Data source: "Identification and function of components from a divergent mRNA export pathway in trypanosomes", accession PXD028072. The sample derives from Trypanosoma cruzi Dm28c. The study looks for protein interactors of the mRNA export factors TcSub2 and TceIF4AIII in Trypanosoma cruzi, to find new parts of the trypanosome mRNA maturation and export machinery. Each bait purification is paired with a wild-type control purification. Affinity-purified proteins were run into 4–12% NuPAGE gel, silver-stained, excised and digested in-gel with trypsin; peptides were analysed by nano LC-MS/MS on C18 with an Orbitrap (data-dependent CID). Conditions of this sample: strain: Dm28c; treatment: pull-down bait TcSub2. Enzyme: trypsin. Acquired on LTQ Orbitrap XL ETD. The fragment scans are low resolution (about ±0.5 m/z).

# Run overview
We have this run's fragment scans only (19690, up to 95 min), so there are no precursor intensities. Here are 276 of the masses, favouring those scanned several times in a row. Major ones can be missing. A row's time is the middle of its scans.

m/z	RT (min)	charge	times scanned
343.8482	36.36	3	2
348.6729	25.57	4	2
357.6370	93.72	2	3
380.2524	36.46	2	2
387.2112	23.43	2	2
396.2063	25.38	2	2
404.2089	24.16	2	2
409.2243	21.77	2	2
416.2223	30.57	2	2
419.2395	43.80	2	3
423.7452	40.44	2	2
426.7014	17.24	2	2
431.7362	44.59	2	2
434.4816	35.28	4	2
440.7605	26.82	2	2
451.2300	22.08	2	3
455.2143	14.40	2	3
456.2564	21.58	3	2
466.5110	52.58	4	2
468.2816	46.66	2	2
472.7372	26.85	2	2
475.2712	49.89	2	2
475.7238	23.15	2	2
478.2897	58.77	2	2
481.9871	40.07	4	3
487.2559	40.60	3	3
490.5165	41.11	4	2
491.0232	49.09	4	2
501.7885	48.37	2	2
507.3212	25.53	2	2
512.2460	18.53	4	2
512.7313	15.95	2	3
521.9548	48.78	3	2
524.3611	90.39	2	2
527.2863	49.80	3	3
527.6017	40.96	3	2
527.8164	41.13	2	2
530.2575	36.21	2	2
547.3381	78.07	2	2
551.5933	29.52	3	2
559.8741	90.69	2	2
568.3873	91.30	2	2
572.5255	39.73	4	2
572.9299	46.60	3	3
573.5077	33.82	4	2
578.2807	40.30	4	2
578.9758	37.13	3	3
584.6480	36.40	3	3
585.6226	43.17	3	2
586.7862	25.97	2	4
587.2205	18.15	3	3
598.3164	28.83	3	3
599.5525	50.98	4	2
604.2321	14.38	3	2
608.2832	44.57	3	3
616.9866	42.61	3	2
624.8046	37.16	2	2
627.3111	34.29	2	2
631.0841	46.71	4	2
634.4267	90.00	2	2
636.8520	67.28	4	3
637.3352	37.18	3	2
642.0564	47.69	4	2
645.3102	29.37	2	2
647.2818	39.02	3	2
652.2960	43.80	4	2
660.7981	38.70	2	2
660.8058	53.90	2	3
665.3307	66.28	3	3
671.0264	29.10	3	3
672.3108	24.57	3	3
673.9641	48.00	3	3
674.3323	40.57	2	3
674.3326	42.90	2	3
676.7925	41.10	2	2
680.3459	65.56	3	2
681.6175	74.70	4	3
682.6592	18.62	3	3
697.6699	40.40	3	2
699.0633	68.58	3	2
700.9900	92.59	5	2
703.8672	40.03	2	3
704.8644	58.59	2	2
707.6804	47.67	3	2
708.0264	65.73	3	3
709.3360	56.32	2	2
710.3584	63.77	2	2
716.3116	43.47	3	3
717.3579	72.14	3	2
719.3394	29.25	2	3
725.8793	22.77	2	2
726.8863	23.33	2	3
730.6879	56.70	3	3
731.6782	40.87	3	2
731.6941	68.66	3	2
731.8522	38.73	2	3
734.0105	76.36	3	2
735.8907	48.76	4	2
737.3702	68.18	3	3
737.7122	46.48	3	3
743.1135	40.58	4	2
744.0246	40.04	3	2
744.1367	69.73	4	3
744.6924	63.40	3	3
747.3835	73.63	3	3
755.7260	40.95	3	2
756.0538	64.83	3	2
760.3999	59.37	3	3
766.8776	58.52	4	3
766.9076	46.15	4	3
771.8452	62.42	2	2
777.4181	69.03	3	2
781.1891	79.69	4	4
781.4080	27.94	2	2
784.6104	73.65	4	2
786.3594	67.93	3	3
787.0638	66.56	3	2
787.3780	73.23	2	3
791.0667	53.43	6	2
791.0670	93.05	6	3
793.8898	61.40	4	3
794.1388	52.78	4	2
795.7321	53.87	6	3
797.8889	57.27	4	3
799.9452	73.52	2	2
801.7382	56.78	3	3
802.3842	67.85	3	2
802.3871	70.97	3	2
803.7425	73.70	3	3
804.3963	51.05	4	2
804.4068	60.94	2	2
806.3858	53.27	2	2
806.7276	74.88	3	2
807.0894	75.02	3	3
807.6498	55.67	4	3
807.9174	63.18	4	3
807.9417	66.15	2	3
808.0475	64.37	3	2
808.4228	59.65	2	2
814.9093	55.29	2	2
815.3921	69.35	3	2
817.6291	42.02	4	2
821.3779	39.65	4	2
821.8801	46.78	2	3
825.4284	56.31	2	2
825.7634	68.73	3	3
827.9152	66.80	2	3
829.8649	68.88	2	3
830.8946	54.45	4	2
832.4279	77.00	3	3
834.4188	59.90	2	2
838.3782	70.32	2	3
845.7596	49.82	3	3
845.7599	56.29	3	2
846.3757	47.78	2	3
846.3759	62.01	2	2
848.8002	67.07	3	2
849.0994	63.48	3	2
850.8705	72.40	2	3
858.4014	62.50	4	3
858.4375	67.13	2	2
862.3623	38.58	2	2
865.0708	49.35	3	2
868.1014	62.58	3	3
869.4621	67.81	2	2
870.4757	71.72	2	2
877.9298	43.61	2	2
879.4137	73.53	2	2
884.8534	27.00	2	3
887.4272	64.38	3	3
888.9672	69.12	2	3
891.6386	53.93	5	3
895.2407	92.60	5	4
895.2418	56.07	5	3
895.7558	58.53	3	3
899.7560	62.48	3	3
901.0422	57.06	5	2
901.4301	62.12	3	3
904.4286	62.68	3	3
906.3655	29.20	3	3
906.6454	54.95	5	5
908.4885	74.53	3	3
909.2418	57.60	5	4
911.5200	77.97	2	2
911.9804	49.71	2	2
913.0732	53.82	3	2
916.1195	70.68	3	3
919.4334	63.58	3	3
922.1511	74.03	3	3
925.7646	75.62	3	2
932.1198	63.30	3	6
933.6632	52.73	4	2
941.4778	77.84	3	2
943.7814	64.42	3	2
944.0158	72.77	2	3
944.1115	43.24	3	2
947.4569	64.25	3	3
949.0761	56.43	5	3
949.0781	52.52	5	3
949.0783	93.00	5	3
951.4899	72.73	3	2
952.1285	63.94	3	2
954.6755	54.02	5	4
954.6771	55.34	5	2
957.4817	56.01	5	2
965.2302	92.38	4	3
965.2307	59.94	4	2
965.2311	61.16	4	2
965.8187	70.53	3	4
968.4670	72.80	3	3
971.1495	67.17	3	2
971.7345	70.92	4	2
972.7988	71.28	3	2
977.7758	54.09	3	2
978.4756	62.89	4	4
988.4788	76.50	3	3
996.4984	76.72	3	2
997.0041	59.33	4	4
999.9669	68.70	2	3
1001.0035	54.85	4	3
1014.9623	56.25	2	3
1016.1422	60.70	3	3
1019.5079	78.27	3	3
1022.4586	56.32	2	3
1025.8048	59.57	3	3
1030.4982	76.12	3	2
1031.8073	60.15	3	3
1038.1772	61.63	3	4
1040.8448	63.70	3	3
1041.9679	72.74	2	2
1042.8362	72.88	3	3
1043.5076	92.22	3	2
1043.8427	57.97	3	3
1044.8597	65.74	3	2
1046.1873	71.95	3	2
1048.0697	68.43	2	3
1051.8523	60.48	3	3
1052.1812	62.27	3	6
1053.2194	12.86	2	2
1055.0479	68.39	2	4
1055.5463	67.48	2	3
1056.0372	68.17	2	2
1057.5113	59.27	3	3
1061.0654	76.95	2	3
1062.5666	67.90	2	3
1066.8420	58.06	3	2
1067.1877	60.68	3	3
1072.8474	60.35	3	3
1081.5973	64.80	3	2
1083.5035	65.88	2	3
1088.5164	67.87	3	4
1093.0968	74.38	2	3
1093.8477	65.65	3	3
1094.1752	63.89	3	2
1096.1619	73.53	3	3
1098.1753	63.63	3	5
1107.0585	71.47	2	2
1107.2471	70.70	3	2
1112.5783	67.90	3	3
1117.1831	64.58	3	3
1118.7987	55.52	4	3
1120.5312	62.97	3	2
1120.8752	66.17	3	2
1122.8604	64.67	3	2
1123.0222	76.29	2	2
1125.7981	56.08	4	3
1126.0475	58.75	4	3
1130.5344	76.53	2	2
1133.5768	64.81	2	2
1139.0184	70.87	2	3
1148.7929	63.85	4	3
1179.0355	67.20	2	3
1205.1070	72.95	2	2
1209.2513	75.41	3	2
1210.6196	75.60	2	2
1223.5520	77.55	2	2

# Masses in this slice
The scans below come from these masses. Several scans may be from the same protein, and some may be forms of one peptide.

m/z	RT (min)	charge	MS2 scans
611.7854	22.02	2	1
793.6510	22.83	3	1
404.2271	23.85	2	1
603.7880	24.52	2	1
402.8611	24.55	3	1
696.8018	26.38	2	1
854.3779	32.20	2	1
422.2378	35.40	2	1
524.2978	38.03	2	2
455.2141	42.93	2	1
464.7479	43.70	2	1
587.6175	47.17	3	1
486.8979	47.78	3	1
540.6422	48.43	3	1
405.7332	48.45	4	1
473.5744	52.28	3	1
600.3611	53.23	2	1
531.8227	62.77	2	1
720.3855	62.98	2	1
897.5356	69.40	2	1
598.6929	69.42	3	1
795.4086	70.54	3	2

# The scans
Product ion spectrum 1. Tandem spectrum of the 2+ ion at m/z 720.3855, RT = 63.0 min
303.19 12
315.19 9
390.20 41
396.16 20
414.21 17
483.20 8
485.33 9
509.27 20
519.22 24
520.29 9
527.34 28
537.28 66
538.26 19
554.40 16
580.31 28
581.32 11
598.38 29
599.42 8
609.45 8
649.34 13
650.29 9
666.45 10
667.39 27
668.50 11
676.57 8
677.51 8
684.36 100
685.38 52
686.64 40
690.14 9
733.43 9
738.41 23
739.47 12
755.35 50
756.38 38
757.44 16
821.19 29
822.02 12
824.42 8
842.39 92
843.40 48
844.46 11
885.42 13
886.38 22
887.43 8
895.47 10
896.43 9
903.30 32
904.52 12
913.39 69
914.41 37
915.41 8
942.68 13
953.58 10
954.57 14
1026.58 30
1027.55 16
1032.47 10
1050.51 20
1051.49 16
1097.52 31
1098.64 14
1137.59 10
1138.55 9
What each peak is: 303.19 y2 | 390.20 y3 | 537.28 y4 | 684.36 y5 | 755.35 y6 | 842.39 y7 | 913.39 y8 | 1026.58 y9 | 1097.52 y10 | 414.21 b5 | 527.34 b6 | 598.38 b7 | 1050.51 b11 | 1137.59 b12 | 519.22 y4-H2O | 824.42 y7-H2O | 895.47 y8-H2O | 396.16 b5-H2O | 509.27 b6-H2O | 580.31 b7-H2O | 667.39 b8-H2O | 738.41 b9-H2O | 885.42 b10-H2O | 1032.47 b11-H2O | 315.19 a4 | 520.29 y4-H2O M+1 | 538.26 y4 M+1 | 581.32 b7-H2O M+1 | 599.42 b7 M+1 | 668.50 b8-H2O M+1 | 739.47 b9-H2O M+1 | 843.40 y7 M+1 | 914.41 y8 M+1 | 1027.55 y9 M+1 | 1051.49 b11 M+1 | 1098.64 y10 M+1 | 1138.55 b12 M+1
Potential peptides: {"TAAVAIASAFFSQR": "99%"}
Source protein: Transmembrane protein, conserved (C4B63_22g93, A0A2V2VJP7)

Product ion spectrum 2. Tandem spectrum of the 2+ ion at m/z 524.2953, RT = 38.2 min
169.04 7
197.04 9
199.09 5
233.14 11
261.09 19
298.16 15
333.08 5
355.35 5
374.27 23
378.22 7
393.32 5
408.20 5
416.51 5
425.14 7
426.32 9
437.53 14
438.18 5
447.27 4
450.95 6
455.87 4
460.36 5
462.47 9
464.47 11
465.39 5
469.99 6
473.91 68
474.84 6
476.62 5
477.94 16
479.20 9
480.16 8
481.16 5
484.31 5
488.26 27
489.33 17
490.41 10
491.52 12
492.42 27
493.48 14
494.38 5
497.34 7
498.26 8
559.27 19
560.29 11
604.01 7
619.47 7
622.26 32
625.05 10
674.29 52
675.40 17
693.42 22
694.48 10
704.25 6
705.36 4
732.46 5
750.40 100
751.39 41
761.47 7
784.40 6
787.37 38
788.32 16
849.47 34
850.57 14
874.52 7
What each peak is: 393.32 y3 | 261.09 y5(2+) | 622.26 y6 | 693.42 y7 | 750.40 y8 | 849.47 y9 | 473.91 y10(2+) | 199.09 b2 | 298.16 b3 | 426.32 b5 | 447.27 y4-NH3 | 732.46 y8-H2O | 408.20 b5-H2O | 784.40 b9-H2O | 694.48 y7 M+1 | 751.39 y8 M+1 | 850.57 y9 M+1
Potential peptides: {"TPVGATGAFVK": "99%"}
Source protein: Transmembrane protein, conserved (C4B63_22g93, A0A2V2VJP7)

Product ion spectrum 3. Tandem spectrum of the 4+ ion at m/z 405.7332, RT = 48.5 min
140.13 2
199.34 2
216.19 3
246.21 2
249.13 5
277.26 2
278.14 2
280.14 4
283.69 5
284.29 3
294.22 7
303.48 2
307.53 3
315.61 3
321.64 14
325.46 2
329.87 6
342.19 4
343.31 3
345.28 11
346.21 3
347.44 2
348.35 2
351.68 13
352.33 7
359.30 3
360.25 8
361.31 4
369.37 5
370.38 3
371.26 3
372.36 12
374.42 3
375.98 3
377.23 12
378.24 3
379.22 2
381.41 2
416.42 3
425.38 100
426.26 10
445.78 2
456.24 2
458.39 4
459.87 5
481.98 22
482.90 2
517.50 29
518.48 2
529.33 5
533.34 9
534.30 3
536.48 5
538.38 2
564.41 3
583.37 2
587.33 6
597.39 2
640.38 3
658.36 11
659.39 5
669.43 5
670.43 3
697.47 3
What each peak is: 351.68 y6(2+) | 425.38 y7(2+) | 481.98 y8(2+) | 321.64 y8(3+) | 517.50 y9(2+) | 216.19 b2 | 345.28 b3 | 458.39 b4 | 587.33 b5 | 658.36 b6 | 377.23 b7-H2O(2+)
Potential peptides: {"SKELEALFAQSLKR": "99%"}
Source protein: Transmembrane protein, conserved (C4B63_22g93, A0A2V2VJP7)

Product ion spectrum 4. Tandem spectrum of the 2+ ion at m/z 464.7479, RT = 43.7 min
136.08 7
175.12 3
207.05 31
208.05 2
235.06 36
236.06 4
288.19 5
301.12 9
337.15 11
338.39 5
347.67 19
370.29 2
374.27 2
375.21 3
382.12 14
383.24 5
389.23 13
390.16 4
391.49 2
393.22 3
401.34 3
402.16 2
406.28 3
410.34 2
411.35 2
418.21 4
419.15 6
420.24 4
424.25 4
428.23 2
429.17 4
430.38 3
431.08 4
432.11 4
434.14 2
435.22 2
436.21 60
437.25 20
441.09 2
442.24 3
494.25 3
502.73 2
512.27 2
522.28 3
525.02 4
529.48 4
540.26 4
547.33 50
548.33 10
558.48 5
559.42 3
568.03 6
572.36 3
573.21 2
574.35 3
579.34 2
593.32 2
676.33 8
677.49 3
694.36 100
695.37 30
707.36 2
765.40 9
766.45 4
What each peak is: 175.12 y1 | 288.19 y2 | 389.23 y3 | 547.33 y5 | 694.36 y6 | 347.67 y6(2+) | 765.40 y7 | 235.06 b2 | 382.12 b3 | 540.26 b5 | 442.24 y4-H2O | 676.33 y6-H2O | 522.28 b5-H2O | 207.05 a2 | 512.27 a5 | 390.16 y3 M+1 | 548.33 y5 M+1 | 677.49 y6-H2O M+1 | 695.37 y6 M+1 | 766.45 y7 M+1
Potential peptides: {"YAFSATLR": "99%"}
Source protein: Transmembrane protein, conserved (C4B63_22g93, A0A2V2VJP7)

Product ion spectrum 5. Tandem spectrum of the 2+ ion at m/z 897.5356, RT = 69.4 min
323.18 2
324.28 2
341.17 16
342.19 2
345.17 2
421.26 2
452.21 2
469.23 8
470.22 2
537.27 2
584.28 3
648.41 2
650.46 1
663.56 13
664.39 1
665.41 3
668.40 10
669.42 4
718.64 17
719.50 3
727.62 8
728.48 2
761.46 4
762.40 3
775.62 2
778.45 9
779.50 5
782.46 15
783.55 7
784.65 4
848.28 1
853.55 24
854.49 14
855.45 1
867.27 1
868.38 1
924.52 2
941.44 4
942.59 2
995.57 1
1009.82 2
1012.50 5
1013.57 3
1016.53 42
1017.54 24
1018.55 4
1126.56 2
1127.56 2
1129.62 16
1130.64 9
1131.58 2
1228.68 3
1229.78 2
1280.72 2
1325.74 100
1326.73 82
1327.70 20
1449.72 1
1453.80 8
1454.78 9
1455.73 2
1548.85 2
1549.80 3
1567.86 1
What each peak is: 345.17 y3 | 668.40 y6 | 782.46 y7 | 853.55 y8 | 1016.53 y9 | 1129.62 y10 | 1228.68 y11 | 1325.74 y12 | 663.56 y12(2+) | 1453.80 y13 | 727.62 y13(2+) | 341.17 b3 | 469.23 b4 | 665.41 b6 | 778.45 b7 | 941.44 b8 | 1012.50 b9 | 1126.56 b10 | 1549.80 y14-NH3 | 323.18 b3-H2O | 452.21 b4-NH3 | 761.46 b7-NH3 | 924.52 b8-NH3 | 470.22 b4 M+1 | 669.42 y6 M+1 | 762.40 b7-NH3 M+1 | 779.50 b7 M+1 | 783.55 y7 M+1 | 854.49 y8 M+1 | 942.59 b8 M+1 | 1013.57 b9 M+1 | 1017.54 y9 M+1 | 1127.56 b10 M+1 | 1130.64 y10 M+1 | 1229.78 y11 M+1 | 1326.73 y12 M+1 | 1454.78 y13 M+1
Potential peptides: {"NLLQPVIYANPLLVAR": "99%"}
Source protein: Transmembrane protein, conserved (C4B63_22g93, A0A2V2VJP7)

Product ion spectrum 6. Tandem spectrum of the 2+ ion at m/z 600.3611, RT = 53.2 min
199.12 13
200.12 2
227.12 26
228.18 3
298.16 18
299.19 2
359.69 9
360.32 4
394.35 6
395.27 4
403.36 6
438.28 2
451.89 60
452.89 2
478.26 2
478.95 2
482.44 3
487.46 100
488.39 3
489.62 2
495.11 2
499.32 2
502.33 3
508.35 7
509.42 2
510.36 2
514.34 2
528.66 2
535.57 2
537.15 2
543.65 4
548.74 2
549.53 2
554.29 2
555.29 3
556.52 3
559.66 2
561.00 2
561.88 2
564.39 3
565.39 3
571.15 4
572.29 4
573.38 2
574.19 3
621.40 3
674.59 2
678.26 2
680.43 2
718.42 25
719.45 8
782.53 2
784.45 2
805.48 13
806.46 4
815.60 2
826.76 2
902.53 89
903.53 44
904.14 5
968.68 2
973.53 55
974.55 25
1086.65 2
What each peak is: 508.35 y4 | 621.40 y5 | 718.42 y6 | 359.69 y6(2+) | 902.53 y8 | 451.89 y8(2+) | 973.53 y9 | 487.46 y9(2+) | 227.12 b2 | 298.16 b3 | 482.44 b5 | 968.68 b9 | 199.12 a2 | 805.48 y7 or b8 | 509.42 y4 M+1 | 719.45 y6 M+1 | 903.53 y8 M+1 | 974.55 y9 M+1
Potential peptides: {"ILAPSPILYGR": "99%"}
Source protein: Transmembrane protein, conserved (C4B63_22g93, A0A2V2VJP7)

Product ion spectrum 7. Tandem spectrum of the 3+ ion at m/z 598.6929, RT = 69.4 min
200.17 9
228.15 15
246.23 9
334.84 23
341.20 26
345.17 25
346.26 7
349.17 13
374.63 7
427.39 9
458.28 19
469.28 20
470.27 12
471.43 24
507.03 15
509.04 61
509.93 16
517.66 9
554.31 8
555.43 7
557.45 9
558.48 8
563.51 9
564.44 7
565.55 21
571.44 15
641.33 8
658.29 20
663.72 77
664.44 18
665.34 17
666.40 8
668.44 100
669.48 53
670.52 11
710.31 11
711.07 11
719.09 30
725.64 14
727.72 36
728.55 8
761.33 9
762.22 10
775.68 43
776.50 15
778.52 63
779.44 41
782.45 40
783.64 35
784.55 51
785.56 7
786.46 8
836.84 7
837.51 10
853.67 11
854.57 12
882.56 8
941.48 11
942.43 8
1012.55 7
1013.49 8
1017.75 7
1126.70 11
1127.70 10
The same neutral mass as scan 5, in a different charge state and at about the same time. Recurring here: that scan's b8, b9, b10, y3, y6, y7, y12(2+) and y13(2+).
What each peak is: 246.23 y2 | 345.17 y3 | 458.28 y4 | 571.44 y5 | 668.44 y6 | 334.84 y6(2+) | 782.45 y7 | 427.39 y8(2+) | 509.04 y9(2+) | 565.55 y10(2+) | 663.72 y12(2+) | 727.72 y13(2+) | 228.15 b2 | 341.20 b3 | 469.28 b4 | 778.52 b7 | 941.48 b8 | 471.43 b8(2+) | 1012.55 b9 | 507.03 b9(2+) | 1126.70 b10 | 725.64 b13(2+) | 554.31 y5-NH3 | 200.17 a2 | 669.48 y6 M+1 | 779.44 b7 M+1 | 942.43 b8 M+1
Potential peptides: {"NLLQPVIYANPLLVAR": "99%"}
Source protein: Transmembrane protein, conserved (C4B63_22g93, A0A2V2VJP7)

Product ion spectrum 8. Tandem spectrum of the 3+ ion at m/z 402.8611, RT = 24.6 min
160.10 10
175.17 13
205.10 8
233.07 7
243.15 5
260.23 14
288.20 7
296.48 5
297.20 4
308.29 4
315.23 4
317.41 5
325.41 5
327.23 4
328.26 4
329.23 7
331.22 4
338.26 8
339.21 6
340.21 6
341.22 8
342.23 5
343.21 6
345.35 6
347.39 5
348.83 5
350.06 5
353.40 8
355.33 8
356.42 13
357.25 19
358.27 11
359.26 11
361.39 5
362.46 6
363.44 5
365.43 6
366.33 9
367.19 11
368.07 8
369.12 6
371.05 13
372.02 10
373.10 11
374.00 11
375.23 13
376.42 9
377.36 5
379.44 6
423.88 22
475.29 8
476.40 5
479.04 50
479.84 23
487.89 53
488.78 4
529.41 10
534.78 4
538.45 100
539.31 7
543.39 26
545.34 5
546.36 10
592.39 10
What each peak is: 175.17 y1 | 338.26 y2 | 475.29 y3 | 546.36 y4 | 423.88 y7(2+) | 487.89 y8(2+) | 538.45 y9(2+) | 233.07 b2 | 205.10 a2
Potential peptides: {"MTQSNVAHYR": "99%"}
Source protein: Transmembrane protein, conserved (C4B63_22g93, A0A2V2VJP7)

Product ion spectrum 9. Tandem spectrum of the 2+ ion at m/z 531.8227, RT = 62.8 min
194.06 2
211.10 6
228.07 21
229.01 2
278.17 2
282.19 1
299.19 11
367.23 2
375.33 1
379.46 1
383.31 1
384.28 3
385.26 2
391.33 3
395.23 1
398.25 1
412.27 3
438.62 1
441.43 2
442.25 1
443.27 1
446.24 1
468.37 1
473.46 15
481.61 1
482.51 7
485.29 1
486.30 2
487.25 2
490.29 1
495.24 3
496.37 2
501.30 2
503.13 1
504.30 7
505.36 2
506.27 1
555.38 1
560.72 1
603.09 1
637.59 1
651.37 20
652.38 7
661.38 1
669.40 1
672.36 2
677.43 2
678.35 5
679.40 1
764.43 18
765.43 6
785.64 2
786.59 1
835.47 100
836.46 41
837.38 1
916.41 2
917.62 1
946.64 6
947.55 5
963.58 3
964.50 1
What each peak is: 391.33 y3 | 504.30 y4 | 651.37 y5 | 764.43 y6 | 835.47 y7 | 963.58 y8 | 482.51 y8(2+) | 228.07 b2 | 299.19 b3 | 412.27 b4 | 916.41 b8 | 486.30 y4-H2O | 946.64 y8-NH3 | 211.10 b2-NH3 | 384.28 a4 | 505.36 y4 M+1 | 652.38 y5 M+1 | 765.43 y6 M+1 | 836.46 y7 M+1 | 964.50 y8 M+1
Potential peptides: {"VQALFLLMK": "99%"}
Source protein: Transmembrane protein, conserved (C4B63_22g93, A0A2V2VJP7)

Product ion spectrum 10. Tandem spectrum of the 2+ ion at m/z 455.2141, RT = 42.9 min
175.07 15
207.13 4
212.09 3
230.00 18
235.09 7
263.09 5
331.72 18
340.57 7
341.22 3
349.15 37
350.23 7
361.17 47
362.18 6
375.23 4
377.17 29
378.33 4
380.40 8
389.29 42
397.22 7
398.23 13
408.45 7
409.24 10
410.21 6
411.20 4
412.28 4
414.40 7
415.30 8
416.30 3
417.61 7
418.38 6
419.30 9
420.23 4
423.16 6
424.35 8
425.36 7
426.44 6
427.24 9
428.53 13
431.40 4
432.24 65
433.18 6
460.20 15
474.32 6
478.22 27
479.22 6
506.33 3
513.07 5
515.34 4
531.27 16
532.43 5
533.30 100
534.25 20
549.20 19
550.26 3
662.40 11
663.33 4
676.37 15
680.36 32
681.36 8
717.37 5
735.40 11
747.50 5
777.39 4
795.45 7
What each peak is: 175.07 y1 | 361.17 y2 | 432.24 y3 | 533.30 y4 | 680.36 y5 | 795.45 y6 | 398.23 y6(2+) | 230.00 b3 | 377.17 b4 | 478.22 b5 | 549.20 b6 | 735.40 b7 | 415.30 y3-NH3 | 515.34 y4-H2O | 662.40 y5-H2O | 331.72 y5-H2O(2+) | 777.39 y6-H2O | 389.29 y6-H2O(2+) | 212.09 b3-H2O | 460.20 b5-H2O | 531.27 b6-H2O | 717.37 b7-H2O | 362.18 y2 M+1 | 378.33 b4 M+1 | 433.18 y3 M+1 | 479.22 b5 M+1 | 532.43 b6-H2O M+1 | 534.25 y4 M+1 | 550.26 b6 M+1 | 681.36 y5 M+1
Potential peptides: {"GGDFTAWR": "99%"}
Source protein: Transmembrane protein, conserved (C4B63_22g93, A0A2V2VJP7)

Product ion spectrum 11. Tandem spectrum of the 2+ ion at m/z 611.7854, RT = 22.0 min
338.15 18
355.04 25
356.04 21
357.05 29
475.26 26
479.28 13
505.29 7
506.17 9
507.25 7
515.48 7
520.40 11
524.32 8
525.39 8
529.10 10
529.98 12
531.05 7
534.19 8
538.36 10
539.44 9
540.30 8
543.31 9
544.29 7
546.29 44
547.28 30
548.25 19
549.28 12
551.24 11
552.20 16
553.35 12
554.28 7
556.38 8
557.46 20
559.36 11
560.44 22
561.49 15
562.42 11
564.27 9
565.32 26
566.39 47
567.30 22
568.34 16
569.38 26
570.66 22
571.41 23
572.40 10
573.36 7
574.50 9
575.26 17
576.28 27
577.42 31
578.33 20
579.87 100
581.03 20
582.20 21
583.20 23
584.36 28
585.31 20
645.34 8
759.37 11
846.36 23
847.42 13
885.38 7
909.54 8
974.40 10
Compared with scan 8, the neutral mass is about 15.99 Da heavier. Recurring here: scan 8's y2, y3, y4 and y9(2+).
What each peak is: 338.15 y2 | 475.26 y3 | 546.29 y4 | 645.34 y5 | 759.37 y6 | 846.36 y7 | 974.40 y8 | 538.36 y9(2+) | 885.38 b8 | 847.42 y7 M+1
Potential peptides: {"M[Oxidation]TQSNVAHYR": "99%"}
Source protein: Transmembrane protein, conserved (C4B63_22g93, A0A2V2VJP7)

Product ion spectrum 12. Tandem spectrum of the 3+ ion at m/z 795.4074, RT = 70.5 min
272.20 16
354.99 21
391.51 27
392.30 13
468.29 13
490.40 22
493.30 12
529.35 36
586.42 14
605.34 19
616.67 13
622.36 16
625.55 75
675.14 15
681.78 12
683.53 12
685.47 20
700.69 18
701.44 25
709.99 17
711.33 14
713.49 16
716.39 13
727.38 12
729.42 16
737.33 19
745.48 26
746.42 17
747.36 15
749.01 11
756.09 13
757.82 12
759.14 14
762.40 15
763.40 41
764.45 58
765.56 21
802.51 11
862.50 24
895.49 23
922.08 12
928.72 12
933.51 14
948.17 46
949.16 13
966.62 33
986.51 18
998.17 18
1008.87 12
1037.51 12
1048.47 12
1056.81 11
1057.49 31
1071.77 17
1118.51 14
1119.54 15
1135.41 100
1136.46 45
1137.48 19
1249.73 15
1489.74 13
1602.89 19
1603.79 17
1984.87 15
What each peak is: 272.20 y2 | 529.35 y5 | 685.47 y7 | 895.49 y9 | 966.62 y10 | 1249.73 y13 | 625.55 y13(2+) | 675.14 y14(2+) | 763.40 b7 | 1135.41 b10 | 709.99 b13(2+) | 1489.74 b14 | 745.48 b14(2+) | 1602.89 b15 | 928.72 b18(2+) | 1057.49 b21(2+) | 764.45 y8-H2O | 1118.51 b10-NH3 | 948.17 b19-H2O(2+) | 616.67 b11(2+) or y13-H2O(2+) | 765.56 y8-H2O M+1 | 1136.46 b10 M+1 | 1603.79 b15 M+1
Potential peptides: {"TEMGMNVC[Carbamidomethyl]LVPSVALPGVGSIPR": "90%"}
Source protein: Transmembrane protein, conserved (C4B63_22g93, A0A2V2VJP7)

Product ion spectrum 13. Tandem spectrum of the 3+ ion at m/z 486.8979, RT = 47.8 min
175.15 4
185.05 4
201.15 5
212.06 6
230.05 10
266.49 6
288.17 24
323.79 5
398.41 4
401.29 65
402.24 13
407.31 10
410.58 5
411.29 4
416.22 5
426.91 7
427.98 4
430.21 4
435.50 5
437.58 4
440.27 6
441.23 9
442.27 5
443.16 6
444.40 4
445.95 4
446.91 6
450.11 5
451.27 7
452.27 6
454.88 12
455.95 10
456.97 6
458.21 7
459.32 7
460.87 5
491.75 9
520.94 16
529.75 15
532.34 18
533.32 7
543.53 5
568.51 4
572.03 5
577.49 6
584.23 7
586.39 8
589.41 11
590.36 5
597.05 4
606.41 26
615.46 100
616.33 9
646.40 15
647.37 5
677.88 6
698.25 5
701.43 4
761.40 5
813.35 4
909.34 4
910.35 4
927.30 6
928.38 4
What each peak is: 175.15 y1 | 288.17 y2 | 401.29 y3 | 532.34 y4 | 589.41 y5 | 646.40 y6 | 323.79 y6(2+) | 761.40 y7 | 454.88 y8(2+) | 615.46 y11(2+) | 230.05 b2 | 698.25 b6 | 813.35 b7 | 407.31 b7(2+) | 927.30 b9 | 529.75 b10(2+) | 586.39 b11(2+) | 606.41 y11-H2O(2+) | 212.06 b2-H2O | 909.34 b9-H2O | 520.94 b10-H2O(2+) | 402.24 y3 M+1 | 533.32 y4 M+1 | 590.36 y5 M+1 | 647.37 y6 M+1 | 928.38 b9 M+1
Potential peptides: {"DNPHSFDGGMLLR": "99%"}
Source protein: Transmembrane protein, conserved (C4B63_22g93, A0A2V2VJP7)

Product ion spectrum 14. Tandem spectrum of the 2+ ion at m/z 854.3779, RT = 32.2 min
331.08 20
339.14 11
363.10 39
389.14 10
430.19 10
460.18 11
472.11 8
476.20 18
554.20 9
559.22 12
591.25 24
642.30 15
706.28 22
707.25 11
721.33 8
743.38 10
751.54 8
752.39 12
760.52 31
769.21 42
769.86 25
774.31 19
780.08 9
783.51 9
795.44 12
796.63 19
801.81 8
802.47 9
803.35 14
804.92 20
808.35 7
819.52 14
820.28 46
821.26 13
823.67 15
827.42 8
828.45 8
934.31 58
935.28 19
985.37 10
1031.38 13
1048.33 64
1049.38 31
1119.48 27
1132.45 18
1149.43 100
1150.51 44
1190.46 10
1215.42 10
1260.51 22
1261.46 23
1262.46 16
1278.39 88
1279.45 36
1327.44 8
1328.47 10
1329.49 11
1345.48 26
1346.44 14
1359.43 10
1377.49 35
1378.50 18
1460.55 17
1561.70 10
What each peak is: 363.10 y3 | 476.20 y4 | 591.25 y5 | 706.28 y6 | 820.28 y7 | 934.31 y8 | 1048.33 y9 | 1149.43 y10 | 1278.39 y11 | 1377.49 y12 | 769.21 y13(2+) | 804.92 y14(2+) | 331.08 b3 | 430.19 b4 | 559.22 b5 | 774.31 b7 | 1345.48 b12 | 1460.55 b13 | 1561.70 b14 | 1031.38 y9-NH3 | 1261.46 y11-NH3 | 642.30 b6-H2O | 985.37 b9-NH3 | 1215.42 b11-NH3 | 1327.44 b12-H2O | 1328.47 b12-NH3 | 707.25 y6 M+1 | 821.26 y7 M+1 | 935.28 y8 M+1 | 1049.38 y9 M+1 | 1150.51 y10 M+1 | 1262.46 y11-NH3 M+1 | 1279.45 y11 M+1 | 1346.44 b12 M+1 | 1378.50 y12 M+1
Potential peptides: {"VAC[Carbamidomethyl]VETNNNDDIDTK": "99%"}
Source protein: Transmembrane protein, conserved (C4B63_22g93, A0A2V2VJP7)

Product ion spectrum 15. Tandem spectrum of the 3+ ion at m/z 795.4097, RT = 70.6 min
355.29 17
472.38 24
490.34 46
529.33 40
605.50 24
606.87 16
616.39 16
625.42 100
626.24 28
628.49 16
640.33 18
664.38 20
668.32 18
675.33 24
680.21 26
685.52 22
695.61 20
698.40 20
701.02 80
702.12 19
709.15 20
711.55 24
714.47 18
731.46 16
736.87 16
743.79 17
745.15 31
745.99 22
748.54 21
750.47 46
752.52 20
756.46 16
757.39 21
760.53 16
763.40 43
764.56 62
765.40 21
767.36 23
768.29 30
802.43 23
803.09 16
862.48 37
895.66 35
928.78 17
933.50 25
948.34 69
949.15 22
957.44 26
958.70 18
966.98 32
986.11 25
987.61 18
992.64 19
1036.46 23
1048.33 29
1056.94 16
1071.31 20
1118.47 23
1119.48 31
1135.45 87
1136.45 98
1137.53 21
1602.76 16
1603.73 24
The same precursor as scan 12 and at about the same time. Recurring here: that scan's b15, b18(2+), y5, y7, y9, y10, y13(2+) and y14(2+).
What each peak is: 472.38 y4 | 529.33 y5 | 628.49 y6 | 685.52 y7 | 895.66 y9 | 966.98 y10 | 625.42 y13(2+) | 675.33 y14(2+) | 731.46 y15(2+) | 664.38 b6 | 763.40 b7 | 1036.46 b9 | 1135.45 b10 | 1602.76 b15 | 928.78 b18(2+) | 957.44 b19(2+) | 1118.47 b10-NH3 | 701.02 b13-H2O(2+) | 948.34 b19-H2O(2+) | 1048.33 b21-H2O(2+)
Potential peptides: {"TEMGMNVC[Carbamidomethyl]LVPSVALPGVGSIPR": "99%"}
Source protein: Transmembrane protein, conserved (C4B63_22g93, A0A2V2VJP7)

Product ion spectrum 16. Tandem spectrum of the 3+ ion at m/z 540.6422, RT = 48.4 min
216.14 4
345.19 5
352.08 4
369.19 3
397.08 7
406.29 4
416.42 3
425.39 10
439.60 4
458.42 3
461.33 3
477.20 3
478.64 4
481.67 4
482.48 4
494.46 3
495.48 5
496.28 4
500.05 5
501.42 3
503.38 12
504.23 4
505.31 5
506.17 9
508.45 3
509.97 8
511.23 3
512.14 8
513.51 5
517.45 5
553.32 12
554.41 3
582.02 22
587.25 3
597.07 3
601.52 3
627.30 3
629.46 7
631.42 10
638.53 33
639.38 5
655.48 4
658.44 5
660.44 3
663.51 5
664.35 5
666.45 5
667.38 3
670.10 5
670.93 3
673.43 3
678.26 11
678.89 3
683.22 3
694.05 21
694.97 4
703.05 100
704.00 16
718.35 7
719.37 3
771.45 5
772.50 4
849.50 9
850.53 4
The same neutral mass as scan 3, in a different charge state and at about the same time. Shared peaks include that scan's b2, b3, b4, b5, b6 and y7(2+).
What each peak is: 503.38 y4 | 631.42 y5 | 849.50 y7 | 425.39 y7(2+) | 582.02 y10(2+) | 638.53 y11(2+) | 703.05 y12(2+) | 216.14 b2 | 345.19 b3 | 458.42 b4 | 587.25 b5 | 658.44 b6 | 771.45 b7 | 694.05 y12-H2O(2+) | 504.23 y4 M+1 | 850.53 y7 M+1
Potential peptides: {"SKELEALFAQSLKR": "99%"}
Source protein: Transmembrane protein, conserved (C4B63_22g93, A0A2V2VJP7)

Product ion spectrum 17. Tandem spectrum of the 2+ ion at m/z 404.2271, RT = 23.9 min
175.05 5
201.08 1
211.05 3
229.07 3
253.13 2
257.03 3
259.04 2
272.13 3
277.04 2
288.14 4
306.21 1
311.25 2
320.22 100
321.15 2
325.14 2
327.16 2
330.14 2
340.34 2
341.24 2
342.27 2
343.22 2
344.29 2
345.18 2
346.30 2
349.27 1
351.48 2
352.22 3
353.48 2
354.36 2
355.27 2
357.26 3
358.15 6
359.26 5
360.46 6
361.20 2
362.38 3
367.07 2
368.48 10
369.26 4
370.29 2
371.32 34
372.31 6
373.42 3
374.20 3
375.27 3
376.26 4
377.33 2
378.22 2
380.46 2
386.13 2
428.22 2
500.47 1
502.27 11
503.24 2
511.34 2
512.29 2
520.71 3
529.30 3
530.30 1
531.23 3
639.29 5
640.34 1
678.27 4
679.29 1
What each peak is: 175.05 y1 | 502.27 y4 | 639.29 y5 | 320.22 y5(2+) | 368.48 y6(2+) | 503.24 y4 M+1 | 640.34 y5 M+1
Potential peptides: {"APHDVLR": "80%"}
Source protein: Transmembrane protein, conserved (C4B63_22g93, A0A2V2VJP7), if the peptide is right

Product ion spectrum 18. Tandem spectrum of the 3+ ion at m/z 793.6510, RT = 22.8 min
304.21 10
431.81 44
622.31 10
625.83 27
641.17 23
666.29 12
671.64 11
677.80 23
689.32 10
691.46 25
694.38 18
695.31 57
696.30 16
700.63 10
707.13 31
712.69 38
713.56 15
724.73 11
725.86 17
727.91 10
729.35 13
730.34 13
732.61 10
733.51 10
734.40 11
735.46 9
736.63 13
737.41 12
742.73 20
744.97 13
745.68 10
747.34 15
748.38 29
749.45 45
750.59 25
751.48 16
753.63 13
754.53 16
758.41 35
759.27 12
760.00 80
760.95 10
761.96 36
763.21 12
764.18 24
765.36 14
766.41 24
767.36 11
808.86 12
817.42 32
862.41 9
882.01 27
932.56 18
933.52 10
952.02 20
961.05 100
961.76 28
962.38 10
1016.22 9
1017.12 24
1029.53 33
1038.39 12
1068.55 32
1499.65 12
What each peak is: 304.21 y2 | 862.41 y7 | 431.81 y7(2+) | 625.83 y11(2+) | 691.46 y12(2+) | 760.00 y13(2+) | 817.42 y14(2+) | 882.01 y15(2+) | 932.56 y16(2+) | 961.05 y17(2+) | 641.17 y17(3+) | 1068.55 y19(2+) | 712.69 y19(3+) | 1038.39 b19(2+) | 729.35 b7-NH3 | 1029.53 b19-H2O(2+)
Potential peptides: {"ENSQGTEDHMSGEDGSREEER": "99%"}
Source protein: Transmembrane protein, conserved (C4B63_22g93, A0A2V2VJP7)

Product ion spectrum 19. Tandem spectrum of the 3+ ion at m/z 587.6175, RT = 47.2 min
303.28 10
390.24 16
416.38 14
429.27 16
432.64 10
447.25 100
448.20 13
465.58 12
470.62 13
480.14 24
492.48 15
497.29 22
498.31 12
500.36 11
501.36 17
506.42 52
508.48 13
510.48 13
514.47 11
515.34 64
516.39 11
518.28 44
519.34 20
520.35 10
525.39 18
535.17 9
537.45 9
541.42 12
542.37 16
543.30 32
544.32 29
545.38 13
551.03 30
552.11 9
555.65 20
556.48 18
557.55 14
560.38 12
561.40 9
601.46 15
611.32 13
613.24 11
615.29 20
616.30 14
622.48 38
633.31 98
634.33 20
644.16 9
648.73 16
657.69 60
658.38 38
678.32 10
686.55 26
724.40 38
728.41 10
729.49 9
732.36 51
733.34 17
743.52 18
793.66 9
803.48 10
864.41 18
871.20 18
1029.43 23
What each peak is: 390.24 y3 | 447.25 y4 | 518.28 y5 | 633.31 y6 | 732.36 y7 | 803.48 y8 | 611.32 b5 | 724.40 b6 | 1029.43 b9 | 515.34 b9(2+) | 622.48 b11(2+) | 657.69 b12(2+) | 686.55 b13(2+) | 743.52 b14(2+) | 429.27 y4-H2O | 615.29 y6-H2O | 506.42 b9-H2O(2+) | 480.14 b4-H2O or b8(2+) | 448.20 y4 M+1 | 634.33 y6 M+1 | 733.34 y7 M+1
Potential peptides: {"AHC[Carbamidomethyl]ELIFSAVDAGNTR": "99%"}
Source protein: Transmembrane protein, conserved (C4B63_22g93, A0A2V2VJP7)

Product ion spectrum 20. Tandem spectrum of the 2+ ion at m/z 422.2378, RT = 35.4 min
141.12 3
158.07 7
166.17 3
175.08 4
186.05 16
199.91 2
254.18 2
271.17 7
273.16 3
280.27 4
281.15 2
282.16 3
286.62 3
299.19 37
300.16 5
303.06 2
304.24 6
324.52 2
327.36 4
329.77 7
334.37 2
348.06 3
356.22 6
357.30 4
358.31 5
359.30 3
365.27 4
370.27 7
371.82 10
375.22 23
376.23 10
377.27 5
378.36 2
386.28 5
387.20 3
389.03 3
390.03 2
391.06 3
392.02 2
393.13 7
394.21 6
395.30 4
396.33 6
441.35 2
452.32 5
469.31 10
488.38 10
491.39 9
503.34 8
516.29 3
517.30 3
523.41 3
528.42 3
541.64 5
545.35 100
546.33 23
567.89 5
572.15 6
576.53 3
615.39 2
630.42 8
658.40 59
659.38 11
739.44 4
What each peak is: 175.08 y1 | 304.24 y2 | 375.22 y3 | 488.38 y4 | 545.35 y5 | 658.40 y6 | 186.05 b2 | 299.19 b3 | 356.22 b4 | 469.31 b5 | 282.16 b3-NH3 | 452.32 b5-NH3 | 271.17 a3 | 546.33 y5 M+1 | 659.38 y6 M+1
Potential peptides: {"NALGLAER": "99%"}
Source protein: Transmembrane protein, conserved (C4B63_22g93, A0A2V2VJP7)

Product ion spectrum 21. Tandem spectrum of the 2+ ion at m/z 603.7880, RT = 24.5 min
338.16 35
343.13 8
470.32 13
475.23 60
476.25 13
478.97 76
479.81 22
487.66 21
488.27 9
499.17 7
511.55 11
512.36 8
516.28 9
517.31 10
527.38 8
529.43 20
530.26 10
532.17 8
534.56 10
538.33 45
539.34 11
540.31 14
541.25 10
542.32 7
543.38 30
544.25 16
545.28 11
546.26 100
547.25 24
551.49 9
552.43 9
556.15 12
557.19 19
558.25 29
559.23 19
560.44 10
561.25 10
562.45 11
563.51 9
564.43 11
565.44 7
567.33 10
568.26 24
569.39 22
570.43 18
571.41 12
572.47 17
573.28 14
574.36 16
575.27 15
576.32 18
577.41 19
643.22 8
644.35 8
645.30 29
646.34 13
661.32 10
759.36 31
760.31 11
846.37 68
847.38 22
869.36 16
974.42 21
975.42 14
Same neutral mass as scan 8, in a different charge state and at about the same time. Shared peaks include scan 8's y2, y3, y4 and y9(2+).
What each peak is: 338.16 y2 | 475.23 y3 | 546.26 y4 | 645.30 y5 | 759.36 y6 | 846.37 y7 | 974.42 y8 | 538.33 y9(2+) | 661.32 b6 | 869.36 b8 | 343.13 b3-H2O | 643.22 b6-H2O | 476.25 y3 M+1 | 547.25 y4 M+1 | 646.34 y5 M+1 | 760.31 y6 M+1 | 847.38 y7 M+1 | 975.42 y8 M+1
Potential peptides: {"MTQSNVAHYR": "99%"}
Source protein: Transmembrane protein, conserved (C4B63_22g93, A0A2V2VJP7)

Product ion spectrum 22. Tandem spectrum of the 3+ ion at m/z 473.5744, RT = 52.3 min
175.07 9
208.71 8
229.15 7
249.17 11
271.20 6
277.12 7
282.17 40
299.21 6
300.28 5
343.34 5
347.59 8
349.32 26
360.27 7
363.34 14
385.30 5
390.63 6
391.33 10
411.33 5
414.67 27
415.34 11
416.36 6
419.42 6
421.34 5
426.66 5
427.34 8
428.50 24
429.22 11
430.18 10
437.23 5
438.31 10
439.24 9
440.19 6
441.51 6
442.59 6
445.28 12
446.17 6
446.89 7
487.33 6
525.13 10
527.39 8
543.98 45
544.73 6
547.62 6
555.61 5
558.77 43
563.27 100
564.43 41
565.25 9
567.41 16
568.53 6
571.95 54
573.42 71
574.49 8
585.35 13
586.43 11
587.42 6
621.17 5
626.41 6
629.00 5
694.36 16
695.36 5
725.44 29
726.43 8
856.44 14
What each peak is: 175.07 y1 | 563.27 y4 | 282.17 y4(2+) | 694.36 y5 | 347.59 y5(2+) | 446.89 y7(2+) | 571.95 y9(2+) | 277.12 b2 | 527.39 b4 | 626.41 b5 | 725.44 b6 | 363.34 b6(2+) | 856.44 b7 | 429.22 b7(2+) | 249.17 a2 | 564.43 y4 M+1 | 695.36 y5 M+1 | 726.43 b6 M+1
Potential peptides: {"YLIHVVMPC[Carbamidomethyl]MR": "99%"}
Source protein: Transmembrane protein, conserved (C4B63_22g93, A0A2V2VJP7)

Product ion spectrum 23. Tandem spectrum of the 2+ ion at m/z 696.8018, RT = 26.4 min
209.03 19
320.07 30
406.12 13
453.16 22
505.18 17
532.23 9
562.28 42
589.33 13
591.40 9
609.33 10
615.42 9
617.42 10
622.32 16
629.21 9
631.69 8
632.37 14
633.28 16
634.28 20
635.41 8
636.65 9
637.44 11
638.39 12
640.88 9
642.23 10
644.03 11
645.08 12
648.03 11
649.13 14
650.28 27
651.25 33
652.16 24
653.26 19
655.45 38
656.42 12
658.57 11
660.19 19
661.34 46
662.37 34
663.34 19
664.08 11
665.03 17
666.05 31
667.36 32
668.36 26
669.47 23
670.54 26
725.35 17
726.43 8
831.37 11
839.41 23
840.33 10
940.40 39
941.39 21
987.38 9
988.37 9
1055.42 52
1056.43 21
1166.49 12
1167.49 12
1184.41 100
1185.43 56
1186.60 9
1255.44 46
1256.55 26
What each peak is: 406.12 y3 | 505.18 y4 | 562.28 y5 | 725.35 y6 | 839.41 y7 | 940.40 y8 | 1055.42 y9 | 1184.41 y10 | 1255.44 y11 | 209.03 b2 | 453.16 b4 | 831.37 b7 | 987.38 b9 | 1166.49 y10-H2O | 320.07 b3-H2O | 650.28 b6-H2O | 651.25 b6-NH3 | 726.43 y6 M+1 | 840.33 y7 M+1 | 941.39 y8 M+1 | 1056.43 y9 M+1 | 1185.43 y10 M+1 | 1256.55 y11 M+1
Potential peptides: {"HAEDTNYGVAC[Carbamidomethyl]R": "99%"}
Source protein: Transmembrane protein, conserved (C4B63_22g93, A0A2V2VJP7)

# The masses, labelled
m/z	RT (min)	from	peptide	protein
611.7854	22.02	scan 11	M[Oxidation]TQSNVAHYR	Transmembrane protein, conserved (A0A2V2VJP7)
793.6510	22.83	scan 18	ENSQGTEDHMSGEDGSREEER	Transmembrane protein, conserved (A0A2V2VJP7)
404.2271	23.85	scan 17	APHDVLR (uncertain)	Transmembrane protein, conserved (A0A2V2VJP7), if the peptide is right
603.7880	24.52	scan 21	MTQSNVAHYR	Transmembrane protein, conserved (A0A2V2VJP7)
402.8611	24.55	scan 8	MTQSNVAHYR	Transmembrane protein, conserved (A0A2V2VJP7)
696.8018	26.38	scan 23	HAEDTNYGVAC[Carbamidomethyl]R	Transmembrane protein, conserved (A0A2V2VJP7)
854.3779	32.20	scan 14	VAC[Carbamidomethyl]VETNNNDDIDTK	Transmembrane protein, conserved (A0A2V2VJP7)
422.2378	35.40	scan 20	NALGLAER	Transmembrane protein, conserved (A0A2V2VJP7)
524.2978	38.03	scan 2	TPVGATGAFVK	Transmembrane protein, conserved (A0A2V2VJP7)
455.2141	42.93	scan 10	GGDFTAWR	Transmembrane protein, conserved (A0A2V2VJP7)
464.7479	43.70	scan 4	YAFSATLR	Transmembrane protein, conserved (A0A2V2VJP7)
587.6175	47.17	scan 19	AHC[Carbamidomethyl]ELIFSAVDAGNTR	Transmembrane protein, conserved (A0A2V2VJP7)
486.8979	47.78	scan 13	DNPHSFDGGMLLR	Transmembrane protein, conserved (A0A2V2VJP7)
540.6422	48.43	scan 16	SKELEALFAQSLKR	Transmembrane protein, conserved (A0A2V2VJP7)
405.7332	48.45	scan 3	SKELEALFAQSLKR	Transmembrane protein, conserved (A0A2V2VJP7)
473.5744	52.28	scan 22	YLIHVVMPC[Carbamidomethyl]MR	Transmembrane protein, conserved (A0A2V2VJP7)
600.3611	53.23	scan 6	ILAPSPILYGR	Transmembrane protein, conserved (A0A2V2VJP7)
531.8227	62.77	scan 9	VQALFLLMK	Transmembrane protein, conserved (A0A2V2VJP7)
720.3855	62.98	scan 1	TAAVAIASAFFSQR	Transmembrane protein, conserved (A0A2V2VJP7)
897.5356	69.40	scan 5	NLLQPVIYANPLLVAR	Transmembrane protein, conserved (A0A2V2VJP7)
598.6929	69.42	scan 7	NLLQPVIYANPLLVAR	Transmembrane protein, conserved (A0A2V2VJP7)
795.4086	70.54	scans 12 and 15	TEMGMNVC[Carbamidomethyl]LVPSVALPGVGSIPR	Transmembrane protein, conserved (A0A2V2VJP7)

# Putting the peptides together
- Scans 1, 2, 3, 4, 5, 6, 7, 8, 9, 10, 11, 12, 13, 14, 15, 16, 18, 19, 20, 21, 22 and 23: 17 peptides of Transmembrane protein, conserved (C4B63_22g93, A0A2V2VJP7). These scans cover residues 108-121, 124-138, 183-190, 208-228, 475-490, 573-583, 618-640, 675-682, 736-786, 828-867 and 937-949 of its 1832 residues. Scan 17 may belong here too.